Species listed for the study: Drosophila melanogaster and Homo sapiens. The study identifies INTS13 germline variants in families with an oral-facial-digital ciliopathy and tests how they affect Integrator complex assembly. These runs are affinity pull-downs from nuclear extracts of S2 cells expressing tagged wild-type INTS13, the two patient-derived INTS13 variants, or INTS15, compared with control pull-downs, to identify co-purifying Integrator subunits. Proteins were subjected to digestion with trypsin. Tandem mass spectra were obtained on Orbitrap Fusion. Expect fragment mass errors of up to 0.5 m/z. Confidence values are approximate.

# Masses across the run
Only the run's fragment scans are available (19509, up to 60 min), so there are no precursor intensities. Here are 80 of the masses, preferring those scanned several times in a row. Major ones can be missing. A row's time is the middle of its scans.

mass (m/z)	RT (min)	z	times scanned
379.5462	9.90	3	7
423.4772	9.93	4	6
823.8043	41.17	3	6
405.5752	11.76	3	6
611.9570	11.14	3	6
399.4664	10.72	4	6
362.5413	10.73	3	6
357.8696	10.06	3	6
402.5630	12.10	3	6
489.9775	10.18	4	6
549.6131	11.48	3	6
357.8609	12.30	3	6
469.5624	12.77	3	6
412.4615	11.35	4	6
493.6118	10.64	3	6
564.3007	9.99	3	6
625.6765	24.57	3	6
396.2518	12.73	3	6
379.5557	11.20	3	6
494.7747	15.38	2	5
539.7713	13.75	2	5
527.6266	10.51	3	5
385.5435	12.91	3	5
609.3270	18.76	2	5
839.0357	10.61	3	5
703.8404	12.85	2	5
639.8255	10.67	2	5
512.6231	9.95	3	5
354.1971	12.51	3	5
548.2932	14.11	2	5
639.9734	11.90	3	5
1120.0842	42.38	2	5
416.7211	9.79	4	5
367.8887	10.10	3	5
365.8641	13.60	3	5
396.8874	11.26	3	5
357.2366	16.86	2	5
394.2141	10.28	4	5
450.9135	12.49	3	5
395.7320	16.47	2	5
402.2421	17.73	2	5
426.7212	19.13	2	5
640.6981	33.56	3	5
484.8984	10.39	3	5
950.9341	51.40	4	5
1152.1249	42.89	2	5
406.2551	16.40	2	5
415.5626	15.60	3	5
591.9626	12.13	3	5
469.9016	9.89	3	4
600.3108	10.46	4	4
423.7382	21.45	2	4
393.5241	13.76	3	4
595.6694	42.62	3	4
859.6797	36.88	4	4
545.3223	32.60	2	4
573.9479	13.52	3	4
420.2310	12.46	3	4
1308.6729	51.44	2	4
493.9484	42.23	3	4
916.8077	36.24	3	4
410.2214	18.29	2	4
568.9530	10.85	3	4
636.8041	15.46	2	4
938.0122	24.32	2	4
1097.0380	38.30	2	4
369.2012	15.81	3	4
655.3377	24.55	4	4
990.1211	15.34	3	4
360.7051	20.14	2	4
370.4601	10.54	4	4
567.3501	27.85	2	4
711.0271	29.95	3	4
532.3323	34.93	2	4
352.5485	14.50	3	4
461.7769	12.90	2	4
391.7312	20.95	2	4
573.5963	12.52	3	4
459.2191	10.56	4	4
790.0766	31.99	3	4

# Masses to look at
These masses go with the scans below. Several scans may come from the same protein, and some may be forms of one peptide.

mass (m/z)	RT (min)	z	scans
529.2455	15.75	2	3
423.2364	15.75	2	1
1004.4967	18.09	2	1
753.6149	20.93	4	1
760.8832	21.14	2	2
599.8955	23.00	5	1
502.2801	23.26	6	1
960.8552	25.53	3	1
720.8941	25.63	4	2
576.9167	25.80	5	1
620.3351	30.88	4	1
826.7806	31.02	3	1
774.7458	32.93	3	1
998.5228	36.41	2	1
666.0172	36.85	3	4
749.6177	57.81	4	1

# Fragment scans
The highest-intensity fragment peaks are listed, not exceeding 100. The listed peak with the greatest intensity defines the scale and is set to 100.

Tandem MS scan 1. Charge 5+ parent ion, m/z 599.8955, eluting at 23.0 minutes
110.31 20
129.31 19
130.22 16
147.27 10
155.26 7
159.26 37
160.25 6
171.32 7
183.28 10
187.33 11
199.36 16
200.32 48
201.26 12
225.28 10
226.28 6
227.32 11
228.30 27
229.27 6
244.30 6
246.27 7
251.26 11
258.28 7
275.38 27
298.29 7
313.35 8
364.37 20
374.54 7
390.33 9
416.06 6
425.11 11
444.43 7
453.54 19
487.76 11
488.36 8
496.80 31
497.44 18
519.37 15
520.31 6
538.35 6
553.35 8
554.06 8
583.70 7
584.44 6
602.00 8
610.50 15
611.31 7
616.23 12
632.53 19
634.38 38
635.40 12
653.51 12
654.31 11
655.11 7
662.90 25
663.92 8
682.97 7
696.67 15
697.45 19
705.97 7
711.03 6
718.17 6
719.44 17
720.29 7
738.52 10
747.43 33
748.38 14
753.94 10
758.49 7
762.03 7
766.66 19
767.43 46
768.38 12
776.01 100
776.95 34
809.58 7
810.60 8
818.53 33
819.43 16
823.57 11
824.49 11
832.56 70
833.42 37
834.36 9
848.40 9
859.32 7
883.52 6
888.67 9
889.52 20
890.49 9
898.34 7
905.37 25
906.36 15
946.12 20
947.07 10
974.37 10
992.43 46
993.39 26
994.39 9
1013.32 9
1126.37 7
Interpretation: ILHC[Carbamidomethyl]ENMDLHETGLINISGTIDEDKK - 99%
Protein: Integrator complex subunit 3 (IntS3, Q7PLS8, Drosophila melanogaster)
Fragment ions:
110.31,imm. H
147.27,y1
227.32,b2
258.28,y2-NH3
275.38,y2
364.37,b3
390.33,y3
453.54,y8 2+
496.80,y9 2+
519.37,y4
520.31,y4 13C
553.35,y10 2+
610.50,y11 2+
632.53,b10 2+
634.38,y5
653.51,b5
747.43,y6
748.38,y6 13C
767.43,b6
768.38,b6 13C
776.01,b13 2+
823.57,b14-H2O 2+
832.56,b14 2+
848.40,y7
898.34,b7
905.37,y8
906.36,y8 13C
946.12,b16 2+
992.43,y9 or y18 2+
1013.32,b8
1126.37,b9

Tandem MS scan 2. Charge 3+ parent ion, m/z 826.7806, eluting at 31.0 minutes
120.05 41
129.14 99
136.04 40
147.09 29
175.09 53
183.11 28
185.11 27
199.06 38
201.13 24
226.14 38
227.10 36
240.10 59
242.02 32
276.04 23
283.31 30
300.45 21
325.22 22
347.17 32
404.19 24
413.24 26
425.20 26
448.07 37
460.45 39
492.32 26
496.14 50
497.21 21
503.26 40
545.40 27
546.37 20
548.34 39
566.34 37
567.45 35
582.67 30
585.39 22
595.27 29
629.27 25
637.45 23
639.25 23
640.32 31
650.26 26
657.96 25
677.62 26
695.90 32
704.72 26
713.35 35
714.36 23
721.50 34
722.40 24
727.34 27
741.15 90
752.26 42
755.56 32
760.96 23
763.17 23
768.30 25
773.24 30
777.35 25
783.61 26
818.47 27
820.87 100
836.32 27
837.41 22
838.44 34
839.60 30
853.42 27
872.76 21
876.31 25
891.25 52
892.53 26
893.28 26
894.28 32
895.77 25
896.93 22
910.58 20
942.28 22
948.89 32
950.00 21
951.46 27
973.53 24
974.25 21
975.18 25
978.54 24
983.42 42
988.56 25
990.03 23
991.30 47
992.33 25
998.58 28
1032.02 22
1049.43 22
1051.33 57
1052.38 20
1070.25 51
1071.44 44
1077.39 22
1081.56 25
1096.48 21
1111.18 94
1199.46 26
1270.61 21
Interpretation: EKPKVELAEAIAESFDAFVTKR - 99%
Protein: Integrator complex subunit 3 (IntS3, Q7PLS8, Drosophila melanogaster)
Fragment ions:
120.05,imm. F
175.09,y1
240.10,b2-H2O
242.02,b4 2+
404.19,y3
492.32,y8 2+
503.26,y4
548.34,b10 2+ or b15 3+
640.32,b12 2+
650.26,y5
704.72,b13 2+
721.50,y6
741.15,y20 3+
820.87,precursor-H2O 3+
836.32,y7
948.89,y17 2+
983.42,y8
988.56,b18 2+
998.58,y18 2+
1070.25,y9
1111.18,y20 2+
1199.46,y10
1270.61,y11

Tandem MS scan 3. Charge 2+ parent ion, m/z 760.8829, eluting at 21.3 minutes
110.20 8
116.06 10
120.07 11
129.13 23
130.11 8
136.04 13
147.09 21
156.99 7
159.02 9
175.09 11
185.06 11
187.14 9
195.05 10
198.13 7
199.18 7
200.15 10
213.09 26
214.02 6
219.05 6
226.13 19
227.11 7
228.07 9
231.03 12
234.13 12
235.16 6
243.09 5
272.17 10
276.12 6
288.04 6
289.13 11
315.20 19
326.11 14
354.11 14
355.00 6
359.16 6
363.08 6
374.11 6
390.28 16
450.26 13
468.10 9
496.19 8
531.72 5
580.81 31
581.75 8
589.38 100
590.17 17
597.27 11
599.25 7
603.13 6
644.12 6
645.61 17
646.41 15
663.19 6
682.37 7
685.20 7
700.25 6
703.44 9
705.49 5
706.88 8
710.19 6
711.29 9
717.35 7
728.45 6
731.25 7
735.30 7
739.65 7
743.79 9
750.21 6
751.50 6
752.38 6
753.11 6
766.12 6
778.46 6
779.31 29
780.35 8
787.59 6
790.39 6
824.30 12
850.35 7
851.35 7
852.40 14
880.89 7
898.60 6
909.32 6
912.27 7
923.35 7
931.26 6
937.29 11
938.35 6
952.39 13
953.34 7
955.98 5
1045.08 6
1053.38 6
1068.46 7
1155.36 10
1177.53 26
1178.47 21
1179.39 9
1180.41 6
Interpretation: ETLPQQNIFSESK - 99%
Protein: Integrator complex subunit 3 (IntS3, Q7PLS8, Drosophila melanogaster)
Fragment ions:
120.07,imm. F
129.13,y1-H2O
147.09,y1
213.09,b2-H2O
231.03,b2
234.13,y2
326.11,b3-H2O
363.08,y3
450.26,y4
589.38,y10 2+
597.27,y5
824.30,y7
952.39,y8
953.34,y8 13C
1177.53,y10
1178.47,y10 13C

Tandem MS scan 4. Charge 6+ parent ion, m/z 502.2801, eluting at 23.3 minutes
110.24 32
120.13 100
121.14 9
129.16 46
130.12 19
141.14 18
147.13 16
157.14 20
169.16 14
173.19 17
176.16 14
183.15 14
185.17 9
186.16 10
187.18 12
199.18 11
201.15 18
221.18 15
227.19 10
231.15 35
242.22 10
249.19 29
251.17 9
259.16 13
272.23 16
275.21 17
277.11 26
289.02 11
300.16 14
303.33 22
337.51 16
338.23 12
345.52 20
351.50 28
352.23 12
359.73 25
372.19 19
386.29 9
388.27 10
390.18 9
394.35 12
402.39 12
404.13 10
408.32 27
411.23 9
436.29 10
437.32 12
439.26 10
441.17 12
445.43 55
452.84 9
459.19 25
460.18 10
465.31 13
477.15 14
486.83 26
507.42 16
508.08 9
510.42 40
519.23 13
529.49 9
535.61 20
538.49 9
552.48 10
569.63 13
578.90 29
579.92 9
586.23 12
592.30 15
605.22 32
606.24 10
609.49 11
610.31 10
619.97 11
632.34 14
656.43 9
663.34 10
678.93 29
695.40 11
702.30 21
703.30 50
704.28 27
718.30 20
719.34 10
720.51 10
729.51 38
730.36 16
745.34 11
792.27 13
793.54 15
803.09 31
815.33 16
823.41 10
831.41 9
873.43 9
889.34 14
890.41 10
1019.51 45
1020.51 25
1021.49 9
Interpretation: EFLSPPANHGQLLFTSLHPVQGHILKK - 99%
Protein: Integrator complex subunit 3 (IntS3, Q7PLS8, Drosophila melanogaster)
Fragment ions:
110.24,imm. H
120.13,imm. F
129.16,y1-H2O
147.13,y1
249.19,a2
275.21,y2
277.11,b2
388.27,y3
390.18,b3
459.19,b4-H2O
460.18,b4-H2O 13C
477.15,b4
510.42,y9 2+
695.40,y6
703.30,b13 2+
729.51,y13 2+
803.09,y14 2+
823.41,y7
1019.51,y9
1020.51,y9 13C

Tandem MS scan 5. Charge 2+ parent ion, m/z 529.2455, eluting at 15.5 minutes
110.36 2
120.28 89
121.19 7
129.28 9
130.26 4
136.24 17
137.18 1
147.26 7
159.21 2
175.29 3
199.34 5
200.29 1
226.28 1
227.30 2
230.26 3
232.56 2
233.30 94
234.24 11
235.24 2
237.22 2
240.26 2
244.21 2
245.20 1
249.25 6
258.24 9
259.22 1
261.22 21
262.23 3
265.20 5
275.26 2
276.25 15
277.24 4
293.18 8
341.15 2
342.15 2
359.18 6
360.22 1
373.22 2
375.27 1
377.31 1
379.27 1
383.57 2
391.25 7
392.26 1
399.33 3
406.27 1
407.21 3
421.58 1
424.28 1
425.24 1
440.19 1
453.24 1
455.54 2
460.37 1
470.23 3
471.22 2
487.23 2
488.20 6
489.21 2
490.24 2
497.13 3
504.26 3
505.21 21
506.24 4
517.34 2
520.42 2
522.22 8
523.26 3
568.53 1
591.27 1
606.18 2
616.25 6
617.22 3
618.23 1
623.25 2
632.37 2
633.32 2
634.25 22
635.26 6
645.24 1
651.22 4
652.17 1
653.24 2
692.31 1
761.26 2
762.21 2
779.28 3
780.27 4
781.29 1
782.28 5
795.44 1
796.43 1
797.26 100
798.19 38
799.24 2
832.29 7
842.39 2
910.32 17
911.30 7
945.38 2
Interpretation: FLYENDEK - 99%
Protein: Integrator complex subunit 3 (IntS3, Q7PLS8, Drosophila melanogaster)
Fragment ions:
129.28,y1-H2O
136.24,imm. Y
147.26,y1
233.30,a2
258.24,y2-H2O
261.22,b2
276.25,y2
373.22,y3-H2O
391.25,y3
392.26,y3 13C
487.23,y4-H2O
488.20,y4-NH3
489.21,y4-NH3 13C
505.21,y4
506.24,y4 13C
616.25,y5-H2O
634.25,y5
635.26,y5 13C
779.28,y6-H2O
780.27,y6-NH3
781.29,y6-NH3 13C
782.28,b6
797.26,y6
798.19,y6 13C
910.32,y7

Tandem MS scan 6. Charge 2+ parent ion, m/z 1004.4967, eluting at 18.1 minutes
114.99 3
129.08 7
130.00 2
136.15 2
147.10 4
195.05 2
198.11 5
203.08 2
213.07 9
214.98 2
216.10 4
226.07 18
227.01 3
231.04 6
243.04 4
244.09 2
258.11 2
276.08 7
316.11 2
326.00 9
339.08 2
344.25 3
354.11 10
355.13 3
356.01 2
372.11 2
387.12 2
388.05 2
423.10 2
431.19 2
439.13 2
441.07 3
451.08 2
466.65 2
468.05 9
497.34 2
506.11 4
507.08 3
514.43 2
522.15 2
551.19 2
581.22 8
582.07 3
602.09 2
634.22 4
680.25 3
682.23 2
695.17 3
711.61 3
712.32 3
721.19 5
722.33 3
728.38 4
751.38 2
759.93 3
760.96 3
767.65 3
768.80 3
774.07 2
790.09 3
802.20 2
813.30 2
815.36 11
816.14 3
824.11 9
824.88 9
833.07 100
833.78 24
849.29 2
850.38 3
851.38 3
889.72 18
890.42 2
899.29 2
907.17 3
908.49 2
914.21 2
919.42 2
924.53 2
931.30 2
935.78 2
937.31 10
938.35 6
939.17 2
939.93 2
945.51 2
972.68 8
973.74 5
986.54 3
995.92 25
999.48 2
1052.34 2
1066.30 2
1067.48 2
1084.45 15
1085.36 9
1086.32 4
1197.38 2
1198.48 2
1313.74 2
Relative to scan 3, the neutral mass is about 487.23 Da heavier. Recurring here: scan 3's b2 and y1. Shifted by that mass, divided by the ion's charge: scan 3's y2 to 721.19 (y6 here), y3 to 850.38 (y7 here), y4 to 937.31 (y8 here), y5 to 1084.45 (y9 here), y10 2+ to 833.07 (y14 2+ here).
Interpretation: ETLPQQNIFSESKTEEK - 99%
Protein: Integrator complex subunit 3 (IntS3, Q7PLS8, Drosophila melanogaster)
Fragment ions:
129.08,y1-H2O
147.10,y1
203.08,a2
213.07,b2-H2O
231.04,b2
258.11,y2-H2O
276.08,y2
326.00,b3-H2O
423.10,b4-H2O
441.07,b4
506.11,y4
634.22,y5
680.25,b6-NH3
721.19,y6
824.11,y14-H2O 2+
833.07,y14 2+
850.38,y7
889.72,y15 2+
937.31,y8
938.35,y8 13C
1084.45,y9
1085.36,y9 13C

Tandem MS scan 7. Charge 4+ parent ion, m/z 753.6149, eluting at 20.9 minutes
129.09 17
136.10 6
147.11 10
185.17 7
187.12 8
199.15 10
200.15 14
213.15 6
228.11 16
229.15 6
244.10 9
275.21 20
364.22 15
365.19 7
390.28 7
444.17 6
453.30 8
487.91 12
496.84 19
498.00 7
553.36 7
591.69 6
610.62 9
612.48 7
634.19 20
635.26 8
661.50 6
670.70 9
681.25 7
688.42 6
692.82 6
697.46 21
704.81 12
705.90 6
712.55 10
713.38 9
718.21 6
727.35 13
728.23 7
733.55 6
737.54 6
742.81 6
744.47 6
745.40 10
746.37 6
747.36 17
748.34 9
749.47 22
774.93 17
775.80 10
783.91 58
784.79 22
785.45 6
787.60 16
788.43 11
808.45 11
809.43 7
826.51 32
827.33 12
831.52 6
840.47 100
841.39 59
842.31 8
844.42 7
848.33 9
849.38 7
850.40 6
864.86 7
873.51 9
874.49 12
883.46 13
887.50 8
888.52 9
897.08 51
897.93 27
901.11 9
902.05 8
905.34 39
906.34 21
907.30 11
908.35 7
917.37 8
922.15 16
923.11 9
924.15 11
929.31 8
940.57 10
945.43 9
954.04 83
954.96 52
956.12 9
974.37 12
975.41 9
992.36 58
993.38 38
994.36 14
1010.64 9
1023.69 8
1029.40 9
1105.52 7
Against scan 1, the neutral mass is about 15.99 Da heavier. The peaks in common include that scan's y3, y5, y6, y7, y8, y8 2+, y9 2+ and y10 2+. Moved by the same mass, divided by the ion's charge: that scan's b8 to 1029.40, b13 2+ to 783.91, b14 2+ to 840.47, b16 2+ to 954.04.
Interpretation: ILHC[Carbamidomethyl]ENM[Oxidation]DLHETGLINISGTIDEDKK - 99%
Protein: Integrator complex subunit 3 (IntS3, Q7PLS8, Drosophila melanogaster)
Fragment ions:
129.09,y1-H2O
147.11,y1
199.15,a2
275.21,y2
364.22,b3
390.28,y3
453.30,y8 2+
496.84,y9 2+
553.36,y10 2+
634.19,y5
704.81,b11 2+
747.36,y6
748.34,y6 13C
774.93,b13-H2O 2+
783.91,b13 2+
840.47,b14 2+
848.33,y7
897.08,b15 2+
905.34,y8
906.34,y8 13C
954.04,b16 2+
974.37,y9-H2O
975.41,y9-H2O 13C
992.36,y9
993.38,y9 13C
1010.64,b17 2+
1029.40,b8
1105.52,y10

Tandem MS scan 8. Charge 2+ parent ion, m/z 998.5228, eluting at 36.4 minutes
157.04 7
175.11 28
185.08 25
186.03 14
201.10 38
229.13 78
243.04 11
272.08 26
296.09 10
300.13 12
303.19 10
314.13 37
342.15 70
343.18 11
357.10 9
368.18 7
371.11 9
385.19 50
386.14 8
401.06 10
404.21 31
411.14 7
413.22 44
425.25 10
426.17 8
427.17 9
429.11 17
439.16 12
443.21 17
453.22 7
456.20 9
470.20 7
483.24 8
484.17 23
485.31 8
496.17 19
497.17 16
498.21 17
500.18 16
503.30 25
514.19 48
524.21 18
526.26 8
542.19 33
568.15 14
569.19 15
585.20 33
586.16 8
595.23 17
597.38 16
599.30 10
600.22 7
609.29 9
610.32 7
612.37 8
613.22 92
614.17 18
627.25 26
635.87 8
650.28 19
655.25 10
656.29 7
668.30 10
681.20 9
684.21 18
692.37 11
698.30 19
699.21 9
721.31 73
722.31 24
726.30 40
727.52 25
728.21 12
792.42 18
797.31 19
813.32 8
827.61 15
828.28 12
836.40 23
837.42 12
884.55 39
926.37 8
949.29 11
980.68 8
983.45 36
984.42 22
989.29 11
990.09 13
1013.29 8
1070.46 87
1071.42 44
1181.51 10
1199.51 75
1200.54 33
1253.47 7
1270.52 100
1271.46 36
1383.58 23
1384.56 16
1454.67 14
Relative to scan 2, the neutral mass is about 482.29 Da lighter. The peaks in common include that scan's y4, y5, y6, y7, y8, y9, y10 and y11.
Interpretation: VELAEAIAESFDAFVTKR - 99%
Protein: Integrator complex subunit 3 (IntS3, Q7PLS8, Drosophila melanogaster)
Fragment ions:
157.04,y1-H2O
175.11,y1
201.10,a2
229.13,b2
303.19,y2
314.13,a3
342.15,b3
385.19,a4
404.21,y3
413.22,b4
503.30,y4
514.19,a5
524.21,b5-H2O
542.19,b5
585.20,a6
595.23,b6-H2O
613.22,b6
614.17,b6 13C
635.87,y11 2+
650.28,y5
692.37,y12 2+
698.30,a7
721.31,y6
722.31,y6 13C
726.30,b7
792.42,y14 2+
797.31,b8
836.40,y7
837.42,y7 13C
884.55,y16 2+
926.37,b9
983.45,y8
984.42,y8 13C
1013.29,b10
1070.46,y9
1071.42,y9 13C
1181.51,y10-H2O
1199.51,y10
1200.54,y10 13C
1253.47,y11-NH3
1270.52,y11
1271.46,y11 13C
1383.58,y12
1384.56,y12 13C
1454.67,y13

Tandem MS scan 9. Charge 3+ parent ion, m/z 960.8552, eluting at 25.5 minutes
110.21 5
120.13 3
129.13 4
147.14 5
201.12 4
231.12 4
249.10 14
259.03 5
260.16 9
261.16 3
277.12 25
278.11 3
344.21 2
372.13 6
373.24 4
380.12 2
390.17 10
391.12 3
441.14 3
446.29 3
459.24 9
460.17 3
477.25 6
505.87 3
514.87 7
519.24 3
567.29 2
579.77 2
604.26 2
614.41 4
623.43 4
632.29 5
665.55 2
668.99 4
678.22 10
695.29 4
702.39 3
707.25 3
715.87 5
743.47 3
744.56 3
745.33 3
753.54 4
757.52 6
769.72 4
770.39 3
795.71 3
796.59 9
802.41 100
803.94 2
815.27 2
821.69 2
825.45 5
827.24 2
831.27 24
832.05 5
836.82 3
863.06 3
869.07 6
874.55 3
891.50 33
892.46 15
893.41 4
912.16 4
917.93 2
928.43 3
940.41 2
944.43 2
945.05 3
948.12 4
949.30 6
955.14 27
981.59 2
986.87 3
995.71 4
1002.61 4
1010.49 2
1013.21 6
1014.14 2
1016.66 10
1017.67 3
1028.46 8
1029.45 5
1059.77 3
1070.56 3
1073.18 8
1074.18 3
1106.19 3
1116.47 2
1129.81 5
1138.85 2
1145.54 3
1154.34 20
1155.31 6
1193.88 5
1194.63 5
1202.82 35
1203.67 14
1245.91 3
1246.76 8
Relative to scan 4, the neutral mass is about 128.09 Da lighter. Shared peaks include that scan's b2, b3, b4 and y1. Moved by the same mass: that scan's y3 to 260.16 (y2 here), y6 to 567.29 (y5 here), y9 to 891.50 (y8 here).
Interpretation: EFLSPPANHGQLLFTSLHPVQGHILK - 99%
Protein: Integrator complex subunit 3 (IntS3, Q7PLS8, Drosophila melanogaster)
Fragment ions:
120.13,imm. F
147.14,y1
249.10,a2
260.16,y2
277.12,b2
390.17,b3
391.12,b3 13C
459.24,b4-H2O
460.17,b4-H2O 13C
477.25,b4
567.29,y5
802.41,y22 3+
891.50,y8
892.46,y8 13C
955.14,precursor-H2O 3+
1154.34,y21 2+
1202.82,y22 2+

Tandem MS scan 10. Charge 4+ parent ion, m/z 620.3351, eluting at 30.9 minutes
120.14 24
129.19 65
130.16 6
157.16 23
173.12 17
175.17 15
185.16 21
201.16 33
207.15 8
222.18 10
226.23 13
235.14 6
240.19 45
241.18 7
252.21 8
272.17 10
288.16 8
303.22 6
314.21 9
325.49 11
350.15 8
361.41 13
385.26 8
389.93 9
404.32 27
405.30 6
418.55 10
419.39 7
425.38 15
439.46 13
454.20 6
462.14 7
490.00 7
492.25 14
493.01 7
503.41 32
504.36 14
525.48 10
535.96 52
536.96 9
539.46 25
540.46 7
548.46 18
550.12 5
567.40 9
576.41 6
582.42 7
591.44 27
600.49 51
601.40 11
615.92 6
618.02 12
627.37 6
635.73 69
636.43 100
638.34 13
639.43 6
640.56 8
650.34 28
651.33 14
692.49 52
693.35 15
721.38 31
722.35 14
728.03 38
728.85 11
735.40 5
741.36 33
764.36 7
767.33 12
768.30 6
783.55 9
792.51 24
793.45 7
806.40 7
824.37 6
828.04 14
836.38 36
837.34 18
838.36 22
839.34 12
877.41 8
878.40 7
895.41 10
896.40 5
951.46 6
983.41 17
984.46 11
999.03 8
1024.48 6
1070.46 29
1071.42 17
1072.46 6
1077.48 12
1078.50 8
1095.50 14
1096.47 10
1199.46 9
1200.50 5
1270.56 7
Same neutral mass as scan 2, in a different charge state and at about the same time. Recurring here: scan 2's y6, y7, y8, y8 2+, y9, y10, y11 and y20 3+.
Interpretation: EKPKVELAEAIAESFDAFVTKR - 99%
Protein: Integrator complex subunit 3 (IntS3, Q7PLS8, Drosophila melanogaster)
Fragment ions:
120.14,imm. F
175.17,y1
252.21,y4 2+
303.22,y2
361.41,y6 2+
404.32,y3
405.30,y3 13C
492.25,y8 2+
503.41,y4
504.36,y4 13C
535.96,y9 2+
548.46,b10 2+ or b15 3+
582.42,b5
600.49,y10 2+
635.73,y11 2+
640.56,b12 2+
650.34,y5
651.33,y5 13C
692.49,y12 2+
721.38,y6
722.35,y6 13C
728.03,y13 2+
741.36,y20 3+
792.51,y14 2+
806.40,b7-H2O
824.37,b7
828.04,y15 2+
836.38,y7
837.34,y7 13C
877.41,b8-H2O
895.41,b8
896.40,b8 13C
983.41,y8
984.46,y8 13C
1024.48,b9
1070.46,y9
1071.42,y9 13C
1077.48,b10-H2O
1095.50,b10
1096.47,b10 13C
1199.46,y10
1200.50,y10 13C
1270.56,y11

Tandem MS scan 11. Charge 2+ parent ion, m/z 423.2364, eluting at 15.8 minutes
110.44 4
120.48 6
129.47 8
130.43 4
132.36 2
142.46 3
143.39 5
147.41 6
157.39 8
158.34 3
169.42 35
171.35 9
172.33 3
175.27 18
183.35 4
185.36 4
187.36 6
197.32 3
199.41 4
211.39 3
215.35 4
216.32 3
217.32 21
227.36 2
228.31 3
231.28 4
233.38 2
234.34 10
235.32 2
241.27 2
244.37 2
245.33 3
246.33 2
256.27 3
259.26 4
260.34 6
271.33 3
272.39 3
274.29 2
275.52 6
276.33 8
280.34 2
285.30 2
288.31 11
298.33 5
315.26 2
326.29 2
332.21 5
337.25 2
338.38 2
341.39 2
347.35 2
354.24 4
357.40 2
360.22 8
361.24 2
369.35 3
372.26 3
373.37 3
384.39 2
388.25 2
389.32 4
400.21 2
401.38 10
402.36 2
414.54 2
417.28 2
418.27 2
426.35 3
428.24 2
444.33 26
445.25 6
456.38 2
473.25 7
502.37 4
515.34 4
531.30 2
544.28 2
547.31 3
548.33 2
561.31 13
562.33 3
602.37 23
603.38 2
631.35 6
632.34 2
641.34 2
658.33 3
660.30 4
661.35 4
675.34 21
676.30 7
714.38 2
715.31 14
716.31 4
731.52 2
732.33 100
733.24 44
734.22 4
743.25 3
Interpretation: IGNC[Carbamidomethyl]LLR - 99%
Protein: Integrator complex subunit 3 (IntS3, Q7PLS8, Drosophila melanogaster)
Fragment ions:
171.35,b2
175.27,y1
285.30,b3
288.31,y2
401.38,y3
402.36,y3 13C
428.24,b4-NH3
561.31,y4
562.33,y4 13C
675.34,y5
676.30,y5 13C
715.31,y6-NH3
716.31,y6-NH3 13C
732.33,y6
733.24,y6 13C

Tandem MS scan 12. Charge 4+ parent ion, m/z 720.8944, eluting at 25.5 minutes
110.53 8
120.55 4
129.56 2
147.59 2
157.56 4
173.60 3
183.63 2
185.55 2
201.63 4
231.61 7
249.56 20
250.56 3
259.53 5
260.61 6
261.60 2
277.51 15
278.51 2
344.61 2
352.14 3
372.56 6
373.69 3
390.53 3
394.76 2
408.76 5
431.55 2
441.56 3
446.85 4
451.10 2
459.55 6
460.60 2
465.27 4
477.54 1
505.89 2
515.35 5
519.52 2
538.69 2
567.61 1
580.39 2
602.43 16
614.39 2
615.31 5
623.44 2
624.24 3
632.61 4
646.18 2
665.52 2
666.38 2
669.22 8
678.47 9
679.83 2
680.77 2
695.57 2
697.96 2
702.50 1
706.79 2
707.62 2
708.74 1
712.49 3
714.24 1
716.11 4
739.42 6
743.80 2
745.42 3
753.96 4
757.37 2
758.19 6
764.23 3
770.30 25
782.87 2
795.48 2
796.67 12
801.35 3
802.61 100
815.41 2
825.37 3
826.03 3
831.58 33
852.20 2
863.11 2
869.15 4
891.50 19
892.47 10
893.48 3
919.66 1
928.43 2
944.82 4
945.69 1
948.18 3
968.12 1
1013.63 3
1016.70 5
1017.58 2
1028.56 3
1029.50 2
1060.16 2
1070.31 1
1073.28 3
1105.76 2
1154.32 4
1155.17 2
The same neutral mass as scan 9, in a different charge state and at about the same time. Shared peaks include scan 9's b2, b3, y2, y8 and y22 3+.
Interpretation: EFLSPPANHGQLLFTSLHPVQGHILK - 99%
Protein: Integrator complex subunit 3 (IntS3, Q7PLS8, Drosophila melanogaster)
Fragment ions:
249.56,a2
260.61,y2
277.51,b2
390.53,b3
459.55,b4-H2O
460.60,b4-H2O 13C
695.57,y6
802.61,y22 3+
831.58,y23 3+
891.50,y8
892.47,y8 13C
944.82,y17 2+

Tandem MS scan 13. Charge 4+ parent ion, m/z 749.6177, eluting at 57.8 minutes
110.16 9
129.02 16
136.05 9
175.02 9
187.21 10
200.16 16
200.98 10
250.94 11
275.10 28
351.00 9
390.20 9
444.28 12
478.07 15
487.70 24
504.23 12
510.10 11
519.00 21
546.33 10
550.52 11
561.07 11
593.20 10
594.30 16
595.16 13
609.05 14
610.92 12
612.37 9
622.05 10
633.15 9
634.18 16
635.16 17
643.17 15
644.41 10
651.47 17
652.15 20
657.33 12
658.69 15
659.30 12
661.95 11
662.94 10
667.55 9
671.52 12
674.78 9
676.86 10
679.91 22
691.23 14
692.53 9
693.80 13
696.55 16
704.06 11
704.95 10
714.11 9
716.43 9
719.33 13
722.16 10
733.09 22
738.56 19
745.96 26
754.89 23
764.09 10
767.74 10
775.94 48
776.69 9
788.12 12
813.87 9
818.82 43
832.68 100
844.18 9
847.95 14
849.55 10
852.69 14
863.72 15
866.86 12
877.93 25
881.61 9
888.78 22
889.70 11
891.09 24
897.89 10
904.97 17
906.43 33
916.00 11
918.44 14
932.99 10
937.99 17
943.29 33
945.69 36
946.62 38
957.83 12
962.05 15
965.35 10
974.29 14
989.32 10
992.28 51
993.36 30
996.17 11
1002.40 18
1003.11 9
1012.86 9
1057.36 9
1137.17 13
The same neutral mass as scan 1, in a different charge state, but 35 min later. Shared peaks include scan 1's b13 2+, b14 2+, b16 2+, y2, y3, y4 and y5.
Interpretation: ILHC[Carbamidomethyl]ENMDLHETGLINISGTIDEDKK - 99%
Protein: Integrator complex subunit 3 (IntS3, Q7PLS8, Drosophila melanogaster)
Fragment ions:
275.10,y2
390.20,y3
519.00,y4
634.18,y5
775.94,b13 2+
832.68,b14 2+
866.86,y16 2+
888.78,b15 2+
945.69,b16 2+
992.28,y9
993.36,y9 13C
1002.40,b17 2+

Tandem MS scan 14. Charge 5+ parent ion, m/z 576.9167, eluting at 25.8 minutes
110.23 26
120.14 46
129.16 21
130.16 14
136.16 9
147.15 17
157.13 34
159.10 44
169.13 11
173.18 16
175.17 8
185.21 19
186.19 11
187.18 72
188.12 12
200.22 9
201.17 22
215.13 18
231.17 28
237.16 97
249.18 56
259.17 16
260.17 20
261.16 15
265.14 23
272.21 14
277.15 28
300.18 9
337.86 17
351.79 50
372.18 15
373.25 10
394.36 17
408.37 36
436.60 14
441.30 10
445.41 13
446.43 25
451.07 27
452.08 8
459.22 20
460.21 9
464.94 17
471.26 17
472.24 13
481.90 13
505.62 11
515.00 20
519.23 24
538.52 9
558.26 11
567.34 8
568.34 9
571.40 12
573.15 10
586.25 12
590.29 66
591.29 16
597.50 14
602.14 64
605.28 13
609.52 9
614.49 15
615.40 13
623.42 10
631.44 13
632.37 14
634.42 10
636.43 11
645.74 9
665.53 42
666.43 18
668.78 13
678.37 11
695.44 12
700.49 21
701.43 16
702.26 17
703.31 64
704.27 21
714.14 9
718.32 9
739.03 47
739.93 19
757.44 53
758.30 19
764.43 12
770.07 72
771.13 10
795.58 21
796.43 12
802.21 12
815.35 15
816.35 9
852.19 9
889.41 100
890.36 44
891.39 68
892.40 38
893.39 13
The same neutral mass as scan 12, at another charge and at about the same time. Shared peaks include scan 12's b2, y2, y6 and y8.
Interpretation: EFLSPPANHGQLLFTSLHPVQGHILK - 99%
Protein: Integrator complex subunit 3 (IntS3, Q7PLS8, Drosophila melanogaster)
Fragment ions:
110.23,imm. H
120.14,imm. F
147.15,y1
187.18,y3 2+
249.18,a2
260.17,y2
277.15,b2
567.34,y5
665.53,y12 2+
695.44,y6
703.31,b13 2+
739.03,y13 2+
770.07,y21 3+
795.58,y14 2+
852.19,y15 2+
891.39,y8
892.40,y8 13C

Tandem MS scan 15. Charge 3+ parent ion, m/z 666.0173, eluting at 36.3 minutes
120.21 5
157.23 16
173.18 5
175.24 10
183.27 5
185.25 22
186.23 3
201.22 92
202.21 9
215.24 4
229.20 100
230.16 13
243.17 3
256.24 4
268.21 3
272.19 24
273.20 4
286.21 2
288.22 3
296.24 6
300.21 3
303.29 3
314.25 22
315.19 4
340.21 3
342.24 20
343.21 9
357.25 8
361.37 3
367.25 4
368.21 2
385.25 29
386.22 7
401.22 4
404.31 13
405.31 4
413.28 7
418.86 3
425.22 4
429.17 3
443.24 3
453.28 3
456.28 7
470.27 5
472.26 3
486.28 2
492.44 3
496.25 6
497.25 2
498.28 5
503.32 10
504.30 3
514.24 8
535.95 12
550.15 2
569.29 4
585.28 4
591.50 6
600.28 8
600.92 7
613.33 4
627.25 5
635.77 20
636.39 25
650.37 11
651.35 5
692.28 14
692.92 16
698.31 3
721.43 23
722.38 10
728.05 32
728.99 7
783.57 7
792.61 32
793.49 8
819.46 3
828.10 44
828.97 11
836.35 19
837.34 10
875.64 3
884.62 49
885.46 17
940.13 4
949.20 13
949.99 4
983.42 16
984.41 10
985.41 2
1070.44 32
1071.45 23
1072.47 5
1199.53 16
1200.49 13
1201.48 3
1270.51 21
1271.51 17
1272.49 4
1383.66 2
The same neutral mass as scan 8, at another charge and at about the same time. The peaks in common include scan 8's y9, y10, y11, y11 2+, y12, y12 2+, y14 2+ and y16 2+.
Interpretation: VELAEAIAESFDAFVTKR - 99%
Protein: Integrator complex subunit 3 (IntS3, Q7PLS8, Drosophila melanogaster)
Fragment ions:
201.22,a2
229.20,b2
342.24,b3
385.25,a4
404.31,y3
405.31,y3 13C
413.28,b4
503.32,y4
504.30,y4 13C
514.24,a5
535.95,y9 2+
585.28,a6
600.28,y10 2+
613.33,b6
635.77,y11 2+
650.37,y5
651.35,y5 13C
692.28,y12 2+
698.31,a7
721.43,y6
722.38,y6 13C
728.05,y13 2+
792.61,y14 2+
828.10,y15 2+
836.35,y7
837.34,y7 13C
884.62,y16 2+
949.20,y17 2+
983.42,y8
984.41,y8 13C
1070.44,y9
1071.45,y9 13C
1199.53,y10
1200.49,y10 13C
1270.51,y11
1271.51,y11 13C
1383.66,y12

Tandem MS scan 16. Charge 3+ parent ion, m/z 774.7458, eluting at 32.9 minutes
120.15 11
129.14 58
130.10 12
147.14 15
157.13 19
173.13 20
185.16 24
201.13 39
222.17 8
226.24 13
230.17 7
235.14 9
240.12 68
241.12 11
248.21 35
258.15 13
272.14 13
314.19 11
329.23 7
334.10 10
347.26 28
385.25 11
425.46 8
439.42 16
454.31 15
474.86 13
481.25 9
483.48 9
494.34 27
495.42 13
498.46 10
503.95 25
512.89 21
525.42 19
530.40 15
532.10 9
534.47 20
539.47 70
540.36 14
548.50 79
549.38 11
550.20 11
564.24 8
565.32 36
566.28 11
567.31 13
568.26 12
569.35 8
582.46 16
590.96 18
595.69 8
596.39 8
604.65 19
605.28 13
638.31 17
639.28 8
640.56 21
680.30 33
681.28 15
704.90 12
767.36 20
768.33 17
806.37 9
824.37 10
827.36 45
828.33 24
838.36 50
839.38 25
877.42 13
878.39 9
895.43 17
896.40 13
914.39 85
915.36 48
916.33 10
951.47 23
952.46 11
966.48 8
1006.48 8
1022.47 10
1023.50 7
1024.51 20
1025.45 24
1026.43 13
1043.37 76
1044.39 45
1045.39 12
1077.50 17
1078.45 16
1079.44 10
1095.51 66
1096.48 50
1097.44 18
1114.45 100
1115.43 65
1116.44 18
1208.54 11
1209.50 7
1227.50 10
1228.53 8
Compared with scan 10, this peptide measures about 156.10 Da lighter. Shared peaks include scan 10's b7, b8, b9, b10 and b12 2+. Shifted by that mass: that scan's y2 to 147.14 (y1 here), y3 to 248.21 (y2 here), y4 to 347.26 (y3 here), y5 to 494.34 (y4 here), y6 to 565.32 (y5 here).
Interpretation: EKPKVELAEAIAESFDAFVTK - 99%
Protein: Integrator complex subunit 3 (IntS3, Q7PLS8, Drosophila melanogaster)
Fragment ions:
120.15,imm. F
129.14,y1-H2O
147.14,y1
240.12,b2-H2O
248.21,y2
258.15,b2
329.23,y3-H2O
347.26,y3
494.34,y4
512.89,b9 2+
539.47,b10-H2O 2+
548.50,b10 2+ or b15 3+
564.24,b5-H2O
565.32,y5
566.28,y5 13C
605.28,b11 2+ or y11-H2O 2+
640.56,b12 2+
680.30,y6
681.28,y6 13C
704.90,b13 2+
806.37,y15 2+ or b7-H2O
824.37,b7
827.36,y7
828.33,y7 13C
877.42,b8-H2O
895.43,b8
914.39,y8
915.36,y8 13C
1006.48,b9-H2O
1024.51,b9
1025.45,y9-H2O
1043.37,y9
1044.39,y9 13C
1077.50,b10-H2O
1095.51,b10
1096.48,b10 13C
1114.45,y10
1115.43,y10 13C
1208.54,b11
1209.50,b11 13C
1227.50,y11
1228.53,y11 13C

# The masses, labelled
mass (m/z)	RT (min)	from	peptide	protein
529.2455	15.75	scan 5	FLYENDEK	IntS3
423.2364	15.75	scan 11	IGNC[Carbamidomethyl]LLR	IntS3
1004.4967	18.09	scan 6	ETLPQQNIFSESKTEEK	IntS3
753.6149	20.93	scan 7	ILHC[Carbamidomethyl]ENM[Oxidation]DLHETGLINISGTIDEDKK	IntS3
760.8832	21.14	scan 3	ETLPQQNIFSESK	IntS3
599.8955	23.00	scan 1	ILHC[Carbamidomethyl]ENMDLHETGLINISGTIDEDKK	IntS3
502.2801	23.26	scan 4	EFLSPPANHGQLLFTSLHPVQGHILKK	IntS3
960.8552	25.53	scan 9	EFLSPPANHGQLLFTSLHPVQGHILK	IntS3
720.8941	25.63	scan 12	EFLSPPANHGQLLFTSLHPVQGHILK	IntS3
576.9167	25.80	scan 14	EFLSPPANHGQLLFTSLHPVQGHILK	IntS3
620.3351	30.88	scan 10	EKPKVELAEAIAESFDAFVTKR	IntS3
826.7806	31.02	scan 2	EKPKVELAEAIAESFDAFVTKR	IntS3
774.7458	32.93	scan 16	EKPKVELAEAIAESFDAFVTK	IntS3
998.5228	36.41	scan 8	VELAEAIAESFDAFVTKR	IntS3
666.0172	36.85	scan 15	VELAEAIAESFDAFVTKR	IntS3
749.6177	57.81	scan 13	ILHC[Carbamidomethyl]ENMDLHETGLINISGTIDEDKK	IntS3

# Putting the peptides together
- Scans 1, 2, 3, 4, 5, 6, 7, 8, 9, 10, 11, 12, 13, 14, 15 and 16: 10 peptides of Integrator complex subunit 3 (IntS3, Q7PLS8, Drosophila melanogaster). These scans cover residues 472-498, 504-529, 576-597, 635-651, 667-674 and 735-741 of its 1068 residues.